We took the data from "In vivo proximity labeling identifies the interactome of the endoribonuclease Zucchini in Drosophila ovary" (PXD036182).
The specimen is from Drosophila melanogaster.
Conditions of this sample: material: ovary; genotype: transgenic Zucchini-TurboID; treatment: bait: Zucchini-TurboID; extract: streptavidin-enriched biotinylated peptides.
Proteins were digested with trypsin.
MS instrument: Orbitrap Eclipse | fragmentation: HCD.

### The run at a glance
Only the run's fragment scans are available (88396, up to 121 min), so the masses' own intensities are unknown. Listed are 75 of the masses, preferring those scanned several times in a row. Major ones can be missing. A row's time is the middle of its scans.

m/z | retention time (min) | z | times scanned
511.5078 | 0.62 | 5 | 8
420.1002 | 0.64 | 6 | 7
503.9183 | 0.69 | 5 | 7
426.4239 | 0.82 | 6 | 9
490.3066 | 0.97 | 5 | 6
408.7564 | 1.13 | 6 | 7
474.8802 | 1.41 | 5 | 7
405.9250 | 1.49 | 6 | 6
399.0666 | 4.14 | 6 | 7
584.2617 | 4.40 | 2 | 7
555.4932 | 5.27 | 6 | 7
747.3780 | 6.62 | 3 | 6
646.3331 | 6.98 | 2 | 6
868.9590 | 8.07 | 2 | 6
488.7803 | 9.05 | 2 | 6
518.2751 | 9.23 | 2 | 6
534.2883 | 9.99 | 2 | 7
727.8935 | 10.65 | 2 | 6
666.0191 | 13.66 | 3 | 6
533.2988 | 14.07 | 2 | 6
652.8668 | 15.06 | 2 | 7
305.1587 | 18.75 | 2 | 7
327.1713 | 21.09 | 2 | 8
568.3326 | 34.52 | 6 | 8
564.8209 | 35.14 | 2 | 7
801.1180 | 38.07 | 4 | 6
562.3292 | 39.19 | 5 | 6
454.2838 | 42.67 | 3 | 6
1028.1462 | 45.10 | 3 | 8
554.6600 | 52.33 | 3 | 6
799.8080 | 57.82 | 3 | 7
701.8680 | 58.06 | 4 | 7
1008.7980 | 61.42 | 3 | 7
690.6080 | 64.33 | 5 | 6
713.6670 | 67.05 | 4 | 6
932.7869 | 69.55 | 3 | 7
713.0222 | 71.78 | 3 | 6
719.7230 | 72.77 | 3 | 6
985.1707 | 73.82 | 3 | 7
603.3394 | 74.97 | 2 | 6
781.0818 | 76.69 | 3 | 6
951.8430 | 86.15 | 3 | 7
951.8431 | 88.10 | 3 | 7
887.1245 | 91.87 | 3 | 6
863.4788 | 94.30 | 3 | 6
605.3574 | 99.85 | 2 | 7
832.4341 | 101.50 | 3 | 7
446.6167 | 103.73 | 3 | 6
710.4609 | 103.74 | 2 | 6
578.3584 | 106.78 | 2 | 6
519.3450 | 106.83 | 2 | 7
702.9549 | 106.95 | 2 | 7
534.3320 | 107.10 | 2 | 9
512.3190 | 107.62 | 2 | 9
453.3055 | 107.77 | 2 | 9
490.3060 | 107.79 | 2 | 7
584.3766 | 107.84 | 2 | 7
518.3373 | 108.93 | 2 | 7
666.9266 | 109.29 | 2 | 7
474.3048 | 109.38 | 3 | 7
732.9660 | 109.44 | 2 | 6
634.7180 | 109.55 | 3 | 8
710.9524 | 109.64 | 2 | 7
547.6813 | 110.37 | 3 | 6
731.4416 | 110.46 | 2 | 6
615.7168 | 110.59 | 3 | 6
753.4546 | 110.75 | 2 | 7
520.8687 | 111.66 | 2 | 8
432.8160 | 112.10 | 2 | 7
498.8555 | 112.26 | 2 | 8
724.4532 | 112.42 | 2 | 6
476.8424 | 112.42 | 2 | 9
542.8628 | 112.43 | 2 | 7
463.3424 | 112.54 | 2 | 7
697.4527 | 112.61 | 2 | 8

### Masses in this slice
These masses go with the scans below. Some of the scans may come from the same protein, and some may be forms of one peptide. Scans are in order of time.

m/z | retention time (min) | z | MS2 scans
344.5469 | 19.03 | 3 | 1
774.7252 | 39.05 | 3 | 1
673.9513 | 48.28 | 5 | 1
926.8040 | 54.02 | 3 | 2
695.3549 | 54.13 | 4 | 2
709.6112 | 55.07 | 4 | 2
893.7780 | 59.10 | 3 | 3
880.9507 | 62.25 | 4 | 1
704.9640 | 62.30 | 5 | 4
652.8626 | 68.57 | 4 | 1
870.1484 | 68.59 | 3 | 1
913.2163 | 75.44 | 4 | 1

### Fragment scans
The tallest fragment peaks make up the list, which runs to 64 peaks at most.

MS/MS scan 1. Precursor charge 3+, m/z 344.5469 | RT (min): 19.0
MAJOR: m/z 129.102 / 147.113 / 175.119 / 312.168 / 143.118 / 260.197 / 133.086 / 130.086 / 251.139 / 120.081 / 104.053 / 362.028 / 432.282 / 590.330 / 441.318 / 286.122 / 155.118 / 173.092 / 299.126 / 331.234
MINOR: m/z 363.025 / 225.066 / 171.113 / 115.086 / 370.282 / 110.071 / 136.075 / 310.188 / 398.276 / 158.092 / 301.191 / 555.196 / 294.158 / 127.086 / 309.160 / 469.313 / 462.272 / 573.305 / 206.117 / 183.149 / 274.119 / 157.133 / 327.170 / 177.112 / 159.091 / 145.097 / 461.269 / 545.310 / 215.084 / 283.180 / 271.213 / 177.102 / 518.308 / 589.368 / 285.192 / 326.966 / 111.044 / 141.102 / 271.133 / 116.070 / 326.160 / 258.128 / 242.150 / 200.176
Likeliest peptide: KVGIAMTAIK
Estimated probability: 99%
Fragment ions: 104.053 is Imm-M, 129.102 is y_1-H2O, 130.086 is y_1-NH3, 147.113 is y_1, 200.176 is a_2, 242.150 is int. GIA, 260.197 is y_2, 285.192 is b_3, 331.234 is y_3, 370.282 is a_4, 398.276 is b_4, 432.282 is y_4, 441.318 is a_5, 469.313 is b_5, 545.310 is y_5-H2O

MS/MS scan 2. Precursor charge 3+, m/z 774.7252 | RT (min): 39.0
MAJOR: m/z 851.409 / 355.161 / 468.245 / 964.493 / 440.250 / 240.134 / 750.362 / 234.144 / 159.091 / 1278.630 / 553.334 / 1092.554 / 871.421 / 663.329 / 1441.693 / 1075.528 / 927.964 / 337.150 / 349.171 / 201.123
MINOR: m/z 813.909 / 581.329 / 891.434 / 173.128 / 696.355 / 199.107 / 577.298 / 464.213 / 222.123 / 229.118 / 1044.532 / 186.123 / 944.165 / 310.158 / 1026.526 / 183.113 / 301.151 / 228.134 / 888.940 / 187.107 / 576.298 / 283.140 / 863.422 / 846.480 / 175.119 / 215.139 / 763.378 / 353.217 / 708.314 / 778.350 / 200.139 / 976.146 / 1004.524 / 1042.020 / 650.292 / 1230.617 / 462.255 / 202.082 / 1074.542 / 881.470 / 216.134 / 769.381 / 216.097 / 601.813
Likeliest peptide: (pyro)-QKDIIDGKYWQLTSSNLDSK
Estimated probability: 99%
Fragment ions: 159.091 is Imm-W, 186.123 is int. GK, 200.139 is int. NL-CO, 201.123 is int. DI-CO, 202.082 is int. SN, 215.139 is int. LT, 216.134 is y_2-H2O, 222.123 is b_2-H2O, 228.134 is int. NL, 229.118 is int. DI, 234.144 is y_2, 240.134 is b_2, 301.151 is int. DGK, 337.150 is b_3-H2O, 349.171 is y_3, 355.161 is b_3, 440.250 is a_4, 462.255 is y_4, 464.213 is int. DGKY, 468.245 is b_4, 553.334 is a_5, 576.298 is y_5, 581.329 is b_5, 663.329 is y_6, 696.355 is b_6, 750.362 is y_7, 813.909 is y_14++, 851.409 is y_8, 871.421 is y_15++, 881.470 is b_8, 927.964 is y_16++, 964.493 is y_9, 1026.526 is b_9-H2O, 1042.020 is y_18++, 1044.532 is b_9, 1074.542 is y_10-H2O, 1075.528 is y_10-NH3, 1092.554 is y_10, 1230.617 is b_10, 1278.630 is y_11, 1441.693 is y_12

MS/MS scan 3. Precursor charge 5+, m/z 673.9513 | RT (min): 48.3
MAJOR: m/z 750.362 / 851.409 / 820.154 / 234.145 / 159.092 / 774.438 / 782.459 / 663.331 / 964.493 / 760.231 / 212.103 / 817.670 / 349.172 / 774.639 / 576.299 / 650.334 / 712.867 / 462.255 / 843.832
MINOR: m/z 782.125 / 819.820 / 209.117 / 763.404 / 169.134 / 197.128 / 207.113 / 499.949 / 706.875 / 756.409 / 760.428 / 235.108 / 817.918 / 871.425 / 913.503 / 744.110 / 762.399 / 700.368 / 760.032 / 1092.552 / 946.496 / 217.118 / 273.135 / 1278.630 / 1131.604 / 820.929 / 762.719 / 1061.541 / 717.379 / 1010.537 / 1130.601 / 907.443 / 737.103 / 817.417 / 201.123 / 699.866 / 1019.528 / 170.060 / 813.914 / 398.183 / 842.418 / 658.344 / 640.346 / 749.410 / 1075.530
Compared with scan 2, this peptide measures about 1043.57 Da heavier. Recurring here: scan 2's y_6, y_7, y_8, y_9, y_10, y_11, y_14++ and y_15++.
Likeliest peptide: VPNWFLNRQKDIIDGKYWQLTSSNLDSK
Estimated probability: 99%
Fragment ions: 159.092 is Imm-W, 169.134 is a_2, 197.128 is b_2, 212.103 is int. PN, 217.118 is y_2-NH3, 234.145 is y_2, 349.172 is y_3, 398.183 is int. PNW, 462.255 is y_4, 576.299 is y_5, 663.331 is y_6, 699.866 is b_11++, 700.368 is b_11++ iso1, 750.362 is y_7, 756.409 is b_12++, 813.914 is y_14++, 851.409 is y_8, 871.425 is y_15++, 964.493 is y_9, 1075.530 is y_10-NH3, 1092.552 is y_10, 1278.630 is y_11

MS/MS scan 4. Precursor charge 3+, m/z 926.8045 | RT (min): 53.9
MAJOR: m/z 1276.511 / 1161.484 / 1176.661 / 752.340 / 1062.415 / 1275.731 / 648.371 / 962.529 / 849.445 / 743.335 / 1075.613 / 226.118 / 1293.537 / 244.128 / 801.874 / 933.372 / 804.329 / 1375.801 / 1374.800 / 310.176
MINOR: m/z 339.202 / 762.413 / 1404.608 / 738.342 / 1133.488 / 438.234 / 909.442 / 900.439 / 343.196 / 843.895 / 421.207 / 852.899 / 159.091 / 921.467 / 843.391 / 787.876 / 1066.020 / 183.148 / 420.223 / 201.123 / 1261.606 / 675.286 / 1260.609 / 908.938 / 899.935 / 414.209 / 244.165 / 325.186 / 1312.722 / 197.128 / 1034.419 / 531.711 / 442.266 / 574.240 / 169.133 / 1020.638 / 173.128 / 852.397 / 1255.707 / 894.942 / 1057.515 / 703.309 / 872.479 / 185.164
Likeliest peptide: RAGEC(cam)TEEEVDKVVTIISNPLQYK
Estimated probability: 99%
Fragment ions: 173.128 is int. VT-CO, 201.123 is int. VT, 244.128 is int. DK, 310.176 is y_2, 325.186 is int. NPL, 339.202 is int. PLQ, 343.196 is int. VDK, 414.209 is b_4, 420.223 is y_3-H2O, 421.207 is y_3-NH3, 438.234 is y_3, 442.266 is int. VDKV, 531.711 is b_9++, 574.240 is b_5, 648.371 is y_5, 675.286 is b_6, 743.335 is b_13-H2O++, 752.340 is b_13++, 762.413 is y_6, 801.874 is b_14++, 804.329 is b_7, 843.391 is b_15-H2O++, 843.895 is b_15-H2O++ iso1, 849.445 is y_7, 852.397 is b_15++, 852.899 is b_15++ iso1, 899.935 is b_16-H2O++, 900.439 is b_16-H2O++ iso1, 908.938 is b_16++, 909.442 is b_16++ iso1, 933.372 is b_8, 962.529 is y_8, 1034.419 is a_9, 1057.515 is b_19-NH3++, 1062.415 is b_9, 1066.020 is b_19++, 1075.613 is y_9, 1133.488 is a_10, 1161.484 is b_10, 1176.661 is y_10, 1275.731 is y_11, 1276.511 is b_11, 1374.800 is y_12, 1375.801 is y_12 iso1, 1404.608 is b_12

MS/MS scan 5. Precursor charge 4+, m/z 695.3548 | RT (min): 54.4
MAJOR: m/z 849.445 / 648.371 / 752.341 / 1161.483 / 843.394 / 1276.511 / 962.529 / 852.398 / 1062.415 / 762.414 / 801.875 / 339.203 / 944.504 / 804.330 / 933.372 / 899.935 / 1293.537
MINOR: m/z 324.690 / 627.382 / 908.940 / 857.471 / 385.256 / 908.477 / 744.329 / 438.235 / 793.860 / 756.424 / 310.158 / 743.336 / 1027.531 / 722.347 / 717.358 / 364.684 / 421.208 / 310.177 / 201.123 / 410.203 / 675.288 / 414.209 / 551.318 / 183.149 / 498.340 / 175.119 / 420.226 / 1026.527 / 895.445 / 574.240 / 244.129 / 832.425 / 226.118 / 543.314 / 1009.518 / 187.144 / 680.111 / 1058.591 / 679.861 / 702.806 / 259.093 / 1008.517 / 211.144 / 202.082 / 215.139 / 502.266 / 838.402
Same neutral mass as scan 4, at another charge. Recurring here: that scan's b_15++, b_16++, y_2, y_3, y_5, y_6, y_7 and y_8.
Likeliest peptide: RAGEC(cam)TEEEVDKVVTIISNPLQYK
Estimated probability: 99%
Fragment ions: 183.149 is int. PL-CO, 187.144 is int. TI-CO, 201.123 is int. VT, 202.082 is int. SN, 211.144 is int. PL, 215.139 is int. TI, 244.129 is int. DK, 259.093 is int. EE, 310.177 is y_2, 324.690 is y_5++, 339.203 is int. PLQ, 414.209 is b_4, 420.226 is y_3-H2O, 421.208 is y_3-NH3, 438.235 is y_3, 502.266 is int. PLQY, 551.318 is y_4, 574.240 is b_5, 648.371 is y_5, 675.288 is b_6, 702.806 is b_12++, 743.336 is b_13-H2O++, 752.341 is b_13++, 762.414 is y_6, 801.875 is b_14++, 804.330 is b_7, 832.425 is y_7-NH3, 843.394 is b_15-H2O++, 849.445 is y_7, 852.398 is b_15++, 899.935 is b_16-H2O++, 908.940 is b_16++, 933.372 is b_8, 962.529 is y_8, 1058.591 is y_9-NH3, 1062.415 is b_9, 1161.483 is b_10, 1276.511 is b_11

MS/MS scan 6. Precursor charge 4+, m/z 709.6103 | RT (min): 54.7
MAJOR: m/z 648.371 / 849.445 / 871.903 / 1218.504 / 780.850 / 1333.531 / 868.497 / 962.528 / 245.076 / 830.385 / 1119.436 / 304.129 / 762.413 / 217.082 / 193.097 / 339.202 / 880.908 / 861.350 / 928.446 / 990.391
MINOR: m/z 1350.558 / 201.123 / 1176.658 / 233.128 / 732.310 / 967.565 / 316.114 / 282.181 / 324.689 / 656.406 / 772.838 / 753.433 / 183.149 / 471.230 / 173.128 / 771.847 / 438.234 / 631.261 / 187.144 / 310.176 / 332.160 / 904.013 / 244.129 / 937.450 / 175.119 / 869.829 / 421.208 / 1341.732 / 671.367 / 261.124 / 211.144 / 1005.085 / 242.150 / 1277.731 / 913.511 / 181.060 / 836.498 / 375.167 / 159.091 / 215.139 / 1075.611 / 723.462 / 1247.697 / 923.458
Compared with scan 4, the neutral mass is about 57.02 Da heavier. Recurring here: scan 4's y_2, y_3, y_5, y_6, y_7, y_8, y_9 and y_10. Shifted by that mass: scan 4's b_4 to 471.230, b_5 to 631.261, b_6 to 732.310, b_7 to 861.350, b_8 to 990.391.
Likeliest peptide: (cam)-RAGEC(cam)TEEEVDKVVTIISNPLQYK
Estimated probability: 55%
Not ruled out: RAGE(cam)C(cam)TEEEVDKVVTIISNPLQYK (5%)
Too few site-determining ions to place the modification firmly.
Fragment ions (best match): 173.128 is int. VT-CO, 183.149 is int. PL-CO, 187.144 is int. TI-CO, 201.123 is int. VT, 211.144 is int. PL, 215.139 is int. TI, 242.150 is int. LQ, 244.129 is int. DK, 310.176 is y_2, 324.689 is y_5++, 339.202 is int. PLQ, 421.208 is y_3-NH3, 438.234 is y_3, 471.230 is b_4, 631.261 is b_5, 648.371 is y_5, 732.310 is b_6, 762.413 is y_6, 771.847 is b_13-H2O++, 780.850 is b_13++, 830.385 is b_14++, 849.445 is y_7, 861.350 is b_7, 871.903 is b_15-H2O++, 880.908 is b_15++, 928.446 is b_16-H2O++, 937.450 is b_16++, 962.528 is y_8, 990.391 is b_8, 1075.611 is y_9, 1119.436 is b_9, 1176.658 is y_10, 1218.504 is b_10, 1333.531 is b_11

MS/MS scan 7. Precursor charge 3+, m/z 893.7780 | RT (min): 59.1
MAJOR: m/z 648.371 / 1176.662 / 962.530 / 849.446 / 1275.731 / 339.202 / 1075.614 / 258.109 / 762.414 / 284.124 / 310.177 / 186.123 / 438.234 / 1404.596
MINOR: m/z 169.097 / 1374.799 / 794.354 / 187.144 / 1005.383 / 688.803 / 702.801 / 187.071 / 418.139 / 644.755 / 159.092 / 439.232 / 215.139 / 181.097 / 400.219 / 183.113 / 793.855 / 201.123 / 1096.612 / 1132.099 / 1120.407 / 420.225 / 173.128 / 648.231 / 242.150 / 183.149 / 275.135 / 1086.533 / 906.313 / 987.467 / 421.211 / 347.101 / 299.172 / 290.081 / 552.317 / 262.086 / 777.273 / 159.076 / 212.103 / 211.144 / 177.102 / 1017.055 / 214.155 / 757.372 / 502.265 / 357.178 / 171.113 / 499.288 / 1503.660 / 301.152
Relative to scan 5, this peptide measures about 99.08 Da lighter. Shared peaks include that scan's y_2, y_3, y_5, y_6, y_7 and y_8. Shifted by that mass, divided by the ion's charge: scan 5's b_13++ to 702.801 (b_12++ here).
Likeliest peptide: AGEC(cam)TEEEVDK(cam)VVTIISNPLQYK
Estimated probability: 85%
Fragment ions: 159.076 is int. GE-CO, 173.128 is int. VT-CO, 183.113 is int. VT-H2O, 183.149 is int. PL-CO, 187.071 is int. GE, 187.144 is int. TI-CO, 201.123 is int. VT, 211.144 is int. PL, 212.103 is int. NP, 214.155 is int. LQ-CO, 215.139 is int. TI, 242.150 is int. LQ, 258.109 is b_3, 262.086 is int. C(cam)T, 290.081 is int. EC(cam), 301.152 is int. DK(cam), 310.177 is y_2, 339.202 is int. PLQ, 347.101 is int. GEC(cam), 400.219 is int. VDK(cam), 418.139 is b_4, 420.225 is y_3-H2O, 421.211 is y_3-NH3, 438.234 is y_3, 499.288 is int. VDK(cam)V, 502.265 is int. PLQY, 644.755 is b_11-NH3++, 648.231 is b_6, 648.371 is y_5, 702.801 is b_12++, 762.414 is y_6, 777.273 is b_7, 793.855 is b_14-H2O++, 794.354 is b_14-H2O++ iso1, 849.446 is y_7, 906.313 is b_8, 962.530 is y_8, 1005.383 is b_9, 1075.614 is y_9, 1120.407 is b_10, 1176.662 is y_10, 1275.731 is y_11, 1374.799 is y_12, 1404.596 is b_12, 1503.660 is b_13

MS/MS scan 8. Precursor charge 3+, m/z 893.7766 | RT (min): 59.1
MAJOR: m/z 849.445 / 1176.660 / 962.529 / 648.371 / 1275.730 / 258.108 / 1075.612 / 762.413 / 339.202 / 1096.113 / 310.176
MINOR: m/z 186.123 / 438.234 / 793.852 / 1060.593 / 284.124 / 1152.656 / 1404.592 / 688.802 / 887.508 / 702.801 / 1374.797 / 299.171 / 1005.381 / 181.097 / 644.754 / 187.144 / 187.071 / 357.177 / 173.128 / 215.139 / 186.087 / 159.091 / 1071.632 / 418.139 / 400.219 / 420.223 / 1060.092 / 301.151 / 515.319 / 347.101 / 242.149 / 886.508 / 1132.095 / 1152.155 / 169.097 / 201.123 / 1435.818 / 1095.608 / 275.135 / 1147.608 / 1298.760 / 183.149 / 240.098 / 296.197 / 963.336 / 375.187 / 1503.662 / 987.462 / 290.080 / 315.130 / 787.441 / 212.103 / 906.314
The same precursor as scan 7 and at about the same time. The peaks in common include scan 7's y_5, y_6, y_7, y_8, y_9, y_10, y_11 and y_12.
Likeliest peptide: AGEC(cam)TEEEVDK(cam)VVTIISNPLQYK
Estimated probability: 65%
Not ruled out: AGEC(cam)TEEEVD(cam)KVVTIISNPLQYK (10%)
Too few site-determining ions to place the modification firmly.
Fragment ions (best match): 173.128 is int. VT-CO, 187.071 is int. GE, 187.144 is int. TI-CO, 201.123 is int. VT, 212.103 is int. NP, 215.139 is int. TI, 240.098 is b_3-H2O, 242.149 is int. LQ, 258.108 is b_3, 290.080 is int. EC(cam), 301.151 is int. DK(cam), 310.176 is y_2, 339.202 is int. PLQ, 347.101 is int. GEC(cam), 400.219 is int. VDK(cam), 418.139 is b_4, 420.223 is y_3-H2O, 438.234 is y_3, 644.754 is b_11-NH3++, 648.371 is y_5, 702.801 is b_12++, 762.413 is y_6, 793.852 is b_14-H2O++, 849.445 is y_7, 887.508 is y_15++, 906.314 is b_8, 962.529 is y_8, 1005.381 is b_9, 1075.612 is y_9, 1176.660 is y_10, 1275.730 is y_11, 1374.797 is y_12, 1404.592 is b_12, 1503.662 is b_13

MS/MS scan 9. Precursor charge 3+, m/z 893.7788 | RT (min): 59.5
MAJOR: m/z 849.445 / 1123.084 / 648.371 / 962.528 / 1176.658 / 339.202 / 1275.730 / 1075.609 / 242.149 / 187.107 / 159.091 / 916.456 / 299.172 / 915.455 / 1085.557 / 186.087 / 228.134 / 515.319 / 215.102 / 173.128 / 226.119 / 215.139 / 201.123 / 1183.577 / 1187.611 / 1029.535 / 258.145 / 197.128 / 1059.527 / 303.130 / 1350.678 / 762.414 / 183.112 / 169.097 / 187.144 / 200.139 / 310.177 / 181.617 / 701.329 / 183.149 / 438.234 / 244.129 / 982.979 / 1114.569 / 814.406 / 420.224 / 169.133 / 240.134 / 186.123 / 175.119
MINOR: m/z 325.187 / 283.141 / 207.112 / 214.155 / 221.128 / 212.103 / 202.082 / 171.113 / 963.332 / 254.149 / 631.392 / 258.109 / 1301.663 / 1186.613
Likeliest peptide: (cam)-AGEC(cam)TEEEVDKVVTIISNPLQYK
Estimated probability: 45%
Not ruled out: AGEC(cam)TEEEVDK(cam)VVTIISNPLQYK (5%)
Too few site-determining ions to place the modification firmly.
Fragment ions (best match): 186.087 is b_2, 310.177 is y_2, 325.187 is int. NPL, 339.202 is int. PLQ, 420.224 is y_3-H2O, 438.234 is y_3, 648.371 is y_5, 762.414 is y_6, 849.445 is y_7, 962.528 is y_8, 963.332 is b_8, 1075.609 is y_9, 1176.658 is y_10, 1275.730 is y_11

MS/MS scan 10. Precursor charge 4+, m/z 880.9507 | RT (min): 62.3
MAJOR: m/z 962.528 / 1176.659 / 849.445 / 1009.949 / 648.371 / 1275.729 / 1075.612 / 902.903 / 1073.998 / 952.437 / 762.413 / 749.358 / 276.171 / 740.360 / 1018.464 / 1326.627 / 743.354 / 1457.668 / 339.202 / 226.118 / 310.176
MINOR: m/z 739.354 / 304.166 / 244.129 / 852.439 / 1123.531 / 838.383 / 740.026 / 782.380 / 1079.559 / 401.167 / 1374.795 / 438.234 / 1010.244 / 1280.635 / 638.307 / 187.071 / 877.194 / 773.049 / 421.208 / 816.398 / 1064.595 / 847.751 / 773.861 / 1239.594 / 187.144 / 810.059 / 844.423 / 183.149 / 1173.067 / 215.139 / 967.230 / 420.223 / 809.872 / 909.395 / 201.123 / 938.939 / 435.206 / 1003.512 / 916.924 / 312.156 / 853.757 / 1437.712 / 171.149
Relative to scan 4, this peptide measures about 742.38 Da heavier. Shared peaks include that scan's y_5, y_6, y_7, y_8, y_9, y_10, y_11 and y_12. Moved by the same mass, divided by the ion's charge: scan 4's b_9++ to 902.903 (b_16++ here), b_13++ to 1123.531 (b_20++ here), b_14++ to 1173.067 (b_21++ here).
Likeliest peptide: ADVDLTKRAGEC(cam)TEEEVDKVVTIISNPLQYK
Estimated probability: 99%
Fragment ions: 187.071 is b_2, 187.144 is int. LT-CO, 201.123 is int. VT, 215.139 is int. LT, 244.129 is int. DK, 310.176 is y_2, 339.202 is int. PLQ, 401.167 is b_4, 420.223 is y_3-H2O, 421.208 is y_3-NH3, 438.234 is y_3, 648.371 is y_5, 749.358 is b_20+++, 762.413 is y_6, 773.861 is b_14++, 782.380 is b_21+++, 838.383 is b_15++, 849.445 is y_7, 853.757 is b_23+++, 902.903 is b_16++, 952.437 is b_17++, 962.528 is y_8, 1009.949 is b_18++, 1073.998 is b_19++, 1075.612 is y_9, 1123.531 is b_20++, 1173.067 is b_21++, 1176.659 is y_10, 1275.729 is y_11, 1374.795 is y_12

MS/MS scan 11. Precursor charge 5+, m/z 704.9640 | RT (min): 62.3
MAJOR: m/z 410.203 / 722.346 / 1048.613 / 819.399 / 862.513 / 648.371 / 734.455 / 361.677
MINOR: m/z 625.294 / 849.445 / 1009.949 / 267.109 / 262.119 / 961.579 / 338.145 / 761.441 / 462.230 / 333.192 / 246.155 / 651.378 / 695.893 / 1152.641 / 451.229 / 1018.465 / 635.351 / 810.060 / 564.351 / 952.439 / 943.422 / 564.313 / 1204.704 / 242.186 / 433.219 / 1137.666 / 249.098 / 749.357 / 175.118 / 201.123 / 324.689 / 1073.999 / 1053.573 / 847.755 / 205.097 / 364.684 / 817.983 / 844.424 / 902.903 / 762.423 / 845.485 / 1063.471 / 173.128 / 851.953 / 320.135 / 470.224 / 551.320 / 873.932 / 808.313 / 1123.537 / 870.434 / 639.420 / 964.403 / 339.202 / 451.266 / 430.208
The same neutral mass as scan 10, at another charge and at about the same time. Recurring here: scan 10's b_16++, b_17++, b_18++, b_19++, b_20++, b_20+++, y_5 and y_7.
Likeliest peptide: ADVDLTKRAGEC(cam)TEEEVDKVVTIISNPLQYK
Estimated probability: 90%
Fragment ions: 324.689 is y_5++, 551.320 is y_4, 648.371 is y_5, 749.357 is b_20+++, 849.445 is y_7, 902.903 is b_16++, 952.439 is b_17++, 1009.949 is b_18++, 1073.999 is b_19++, 1123.537 is b_20++
Further peaks fit a co-eluting peptide: GFGVSVQGIIIYR (2+, m/z 704.90): 175.118 is y_1, 205.097 is b_2, 262.119 is b_3, 451.266 is y_3, 564.351 is y_4, 734.455 is y_6, 862.513 is y_7, 961.579 is y_8, 1048.613 is y_9, 1204.704 is y_11

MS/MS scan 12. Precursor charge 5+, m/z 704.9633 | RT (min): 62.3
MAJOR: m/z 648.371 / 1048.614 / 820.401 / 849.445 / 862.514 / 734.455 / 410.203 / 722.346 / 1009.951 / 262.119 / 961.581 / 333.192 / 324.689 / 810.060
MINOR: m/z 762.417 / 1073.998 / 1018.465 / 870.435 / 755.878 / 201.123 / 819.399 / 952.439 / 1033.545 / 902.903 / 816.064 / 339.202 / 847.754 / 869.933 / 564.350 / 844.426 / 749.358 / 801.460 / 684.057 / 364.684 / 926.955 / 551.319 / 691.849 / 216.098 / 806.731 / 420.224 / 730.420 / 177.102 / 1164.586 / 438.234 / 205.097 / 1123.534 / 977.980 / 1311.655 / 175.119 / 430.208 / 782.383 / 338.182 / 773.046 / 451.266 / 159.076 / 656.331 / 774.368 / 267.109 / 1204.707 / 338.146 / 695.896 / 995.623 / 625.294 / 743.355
Same precursor as scan 11 and at about the same time. Recurring here: that scan's b_18++, b_19++, b_20++, b_20+++, y_4, y_5, y_5++ and y_7.
Likeliest peptide: ADVDLTKRAGEC(cam)TEEEVDKVVTIISNPLQYK
Estimated probability: 90%
Fragment ions: 159.076 is a_2, 324.689 is y_5++, 339.202 is int. PLQ, 420.224 is y_3-H2O, 438.234 is y_3, 551.319 is y_4, 648.371 is y_5, 749.358 is b_20+++, 762.417 is y_6, 782.383 is b_21+++, 816.064 is b_22+++, 849.445 is y_7, 902.903 is b_16++, 952.439 is b_17++, 1009.951 is b_18++, 1073.998 is b_19++, 1123.534 is b_20++, 1311.655 is y_23++
Further peaks fit a co-eluting peptide: GFGVSVQGIIIYR (2+, m/z 704.90): 175.119 is y_1, 205.097 is b_2, 262.119 is b_3, 338.182 is y_2, 451.266 is y_3, 564.350 is y_4, 734.455 is y_6, 862.514 is y_7, 961.581 is y_8, 1048.614 is y_9, 1204.707 is y_11

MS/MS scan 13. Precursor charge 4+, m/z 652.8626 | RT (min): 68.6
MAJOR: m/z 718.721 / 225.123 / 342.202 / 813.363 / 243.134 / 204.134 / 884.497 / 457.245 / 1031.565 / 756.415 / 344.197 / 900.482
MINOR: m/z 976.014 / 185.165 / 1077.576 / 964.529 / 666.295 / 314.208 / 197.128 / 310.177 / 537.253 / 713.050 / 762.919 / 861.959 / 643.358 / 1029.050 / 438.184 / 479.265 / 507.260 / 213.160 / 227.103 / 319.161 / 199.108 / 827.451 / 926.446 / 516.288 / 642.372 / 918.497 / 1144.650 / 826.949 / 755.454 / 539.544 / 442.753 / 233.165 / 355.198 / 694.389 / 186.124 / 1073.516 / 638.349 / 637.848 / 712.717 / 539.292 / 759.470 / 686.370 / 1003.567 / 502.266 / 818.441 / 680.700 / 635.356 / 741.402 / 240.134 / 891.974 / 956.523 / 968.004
Likeliest peptide: (ac)-SLVIPEKFQHILRIMNTNIDGK
Estimated probability: 99%
Fragment ions: 185.165 is int. LV-CO, 186.124 is y_2-H2O, 199.108 is int. PE-CO, 204.134 is y_2, 213.160 is int. LV, 225.123 is b_2-H2O, 227.103 is int. PE, 243.134 is b_2, 314.208 is a_3, 319.161 is y_3, 342.202 is b_3, 355.198 is int. PEK, 502.266 is int. PEKF, 637.848 is y_11++, 638.349 is y_11++ iso1, 643.358 is y_16+++, 686.370 is y_17+++, 694.389 is y_12++, 718.721 is y_18+++, 756.415 is y_19+++, 762.919 is y_13++, 818.441 is y_14-NH3++, 826.949 is y_14++, 827.451 is y_14++ iso1, 891.974 is y_15-NH3++, 900.482 is y_15++, 964.529 is y_16++, 1029.050 is y_17++, 1077.576 is y_18++
Further peaks fit a co-eluting peptide: FLRPQLEFIFEVC(cam)MK (3+, m/z 653.01): 438.184 is y_3, 537.253 is y_4, 642.372 is b_5, 666.295 is y_5, 755.454 is b_6, 813.363 is y_6, 884.497 is b_7, 926.446 is y_7, 1031.565 is b_8, 1073.516 is y_8, 1144.650 is b_9

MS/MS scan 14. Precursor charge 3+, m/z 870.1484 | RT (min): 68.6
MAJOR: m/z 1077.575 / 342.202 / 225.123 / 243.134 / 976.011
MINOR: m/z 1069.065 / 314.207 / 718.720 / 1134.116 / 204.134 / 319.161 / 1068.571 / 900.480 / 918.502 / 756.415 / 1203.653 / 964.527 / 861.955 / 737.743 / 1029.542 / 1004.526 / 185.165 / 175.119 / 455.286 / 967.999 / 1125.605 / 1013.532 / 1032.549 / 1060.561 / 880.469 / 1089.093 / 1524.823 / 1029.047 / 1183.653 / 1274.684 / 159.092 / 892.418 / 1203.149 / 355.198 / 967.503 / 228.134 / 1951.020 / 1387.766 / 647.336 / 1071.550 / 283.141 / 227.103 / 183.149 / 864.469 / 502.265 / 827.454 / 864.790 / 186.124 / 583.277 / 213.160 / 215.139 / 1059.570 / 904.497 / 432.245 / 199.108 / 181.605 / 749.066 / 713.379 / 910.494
The same neutral mass as scan 13, in a different charge state and at about the same time. The peaks in common include scan 13's b_3, y_2, y_3, y_15++, y_16++, y_17++, y_18++ and y_19+++.
Likeliest peptide: (ac)-SLVIPEKFQHILRIMNTNIDGK
Estimated probability: 99%
Fragment ions: 185.165 is int. LV-CO, 186.124 is y_2-H2O, 199.108 is int. PE-CO, 204.134 is y_2, 213.160 is int. LV, 215.139 is a_2, 225.123 is b_2-H2O, 227.103 is int. PE, 228.134 is int. NI, 243.134 is b_2, 314.207 is a_3, 319.161 is y_3, 342.202 is b_3, 355.198 is int. PEK, 432.245 is y_4, 455.286 is b_4, 502.265 is int. PEKF, 647.336 is y_6, 756.415 is y_19+++, 864.469 is parent-NH3+++, 892.418 is y_8, 900.480 is y_15++, 964.527 is y_16++, 1029.047 is y_17++, 1029.542 is y_17++ iso1, 1068.571 is y_18-H2O++, 1069.065 is y_18-NH3++, 1077.575 is y_18++, 1089.093 is b_18++, 1125.605 is y_19-NH3++, 1134.116 is y_19++, 1183.653 is y_20++, 1203.149 is b_20++, 1203.653 is b_10-H2O, 1274.684 is y_11, 1387.766 is y_12, 1524.823 is y_13

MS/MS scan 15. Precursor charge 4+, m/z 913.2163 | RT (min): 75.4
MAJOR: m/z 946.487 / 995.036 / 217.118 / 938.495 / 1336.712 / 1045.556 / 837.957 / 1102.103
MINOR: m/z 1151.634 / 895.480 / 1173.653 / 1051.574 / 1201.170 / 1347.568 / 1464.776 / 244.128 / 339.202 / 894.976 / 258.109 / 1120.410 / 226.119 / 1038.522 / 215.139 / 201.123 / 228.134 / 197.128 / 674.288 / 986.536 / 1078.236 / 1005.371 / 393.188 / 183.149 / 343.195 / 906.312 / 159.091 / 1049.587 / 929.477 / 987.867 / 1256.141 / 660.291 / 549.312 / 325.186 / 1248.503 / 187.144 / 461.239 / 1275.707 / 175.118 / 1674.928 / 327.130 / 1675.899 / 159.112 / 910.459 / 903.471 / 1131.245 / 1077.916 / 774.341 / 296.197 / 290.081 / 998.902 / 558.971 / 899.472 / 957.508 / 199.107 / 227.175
Likeliest peptide: AGEC(cam)TEEEVDKVVTIISNPLQYKVPNWFLNR at M+1
Estimated probability: 99%
Fragment ions: 159.091 is Imm-W, 175.118 is y_1, 187.144 is int. TI-CO, 197.128 is int. VP, 201.123 is int. VT, 215.139 is int. TI, 227.175 is int. II, 228.134 is int. LN, 244.128 is int. DK, 258.109 is b_3, 290.081 is int. EC(cam), 325.186 is int. NPL, 339.202 is int. PLQ, 343.195 is int. VDK, 549.312 is y_4, 558.971 is y_13+++, 674.288 is b_12++, 774.341 is b_14++, 837.957 is y_13++, 894.976 is y_14++, 895.480 is y_14++ iso1, 906.312 is b_8, 938.495 is y_15++, 946.487 is y_7, 995.036 is y_16++, 1005.371 is b_9, 1045.556 is y_8, 1051.574 is y_17++, 1102.103 is y_18++, 1120.410 is b_10, 1131.245 is y_28+++, 1151.634 is y_19++, 1173.653 is y_9, 1201.170 is y_20++, 1248.503 is b_11, 1336.712 is y_10, 1347.568 is b_12, 1464.776 is y_11

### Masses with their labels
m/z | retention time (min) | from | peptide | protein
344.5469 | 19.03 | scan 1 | KVGIAMTAIK | RpS18
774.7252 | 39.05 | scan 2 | (pyro)-QKDIIDGKYWQLTSSNLDSK | RpS18
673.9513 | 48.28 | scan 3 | VPNWFLNRQKDIIDGKYWQLTSSNLDSK | RpS18
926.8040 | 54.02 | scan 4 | RAGEC(cam)TEEEVDKVVTIISNPLQYK | RpS18
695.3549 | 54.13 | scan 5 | RAGEC(cam)TEEEVDKVVTIISNPLQYK | RpS18
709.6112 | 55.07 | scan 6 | (cam)-RAGEC(cam)TEEEVDKVVTIISNPLQYK (uncertain) | RpS18, if the peptide is right
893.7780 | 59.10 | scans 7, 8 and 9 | AGEC(cam)TEEEVDK(cam)VVTIISNPLQYK | RpS18
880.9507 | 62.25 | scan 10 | ADVDLTKRAGEC(cam)TEEEVDKVVTIISNPLQYK | RpS18
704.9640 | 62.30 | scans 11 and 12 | ADVDLTKRAGEC(cam)TEEEVDKVVTIISNPLQYK | RpS18
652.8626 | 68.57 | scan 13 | (ac)-SLVIPEKFQHILRIMNTNIDGK | RpS18
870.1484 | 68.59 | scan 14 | (ac)-SLVIPEKFQHILRIMNTNIDGK | RpS18
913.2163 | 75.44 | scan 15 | AGEC(cam)TEEEVDKVVTIISNPLQYKVPNWFLNR at M+1 | RpS18

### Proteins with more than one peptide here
- Scans 1, 2, 3, 4, 5, 7, 10, 11, 12, 13, 14 and 15: 8 peptides of Small ribosomal subunit protein uS13 (RpS18, P41094). These scans cover residues 2-23, 25-34 and 48-106 of its 152 residues. Scans 6, 8 and 9 may belong here too.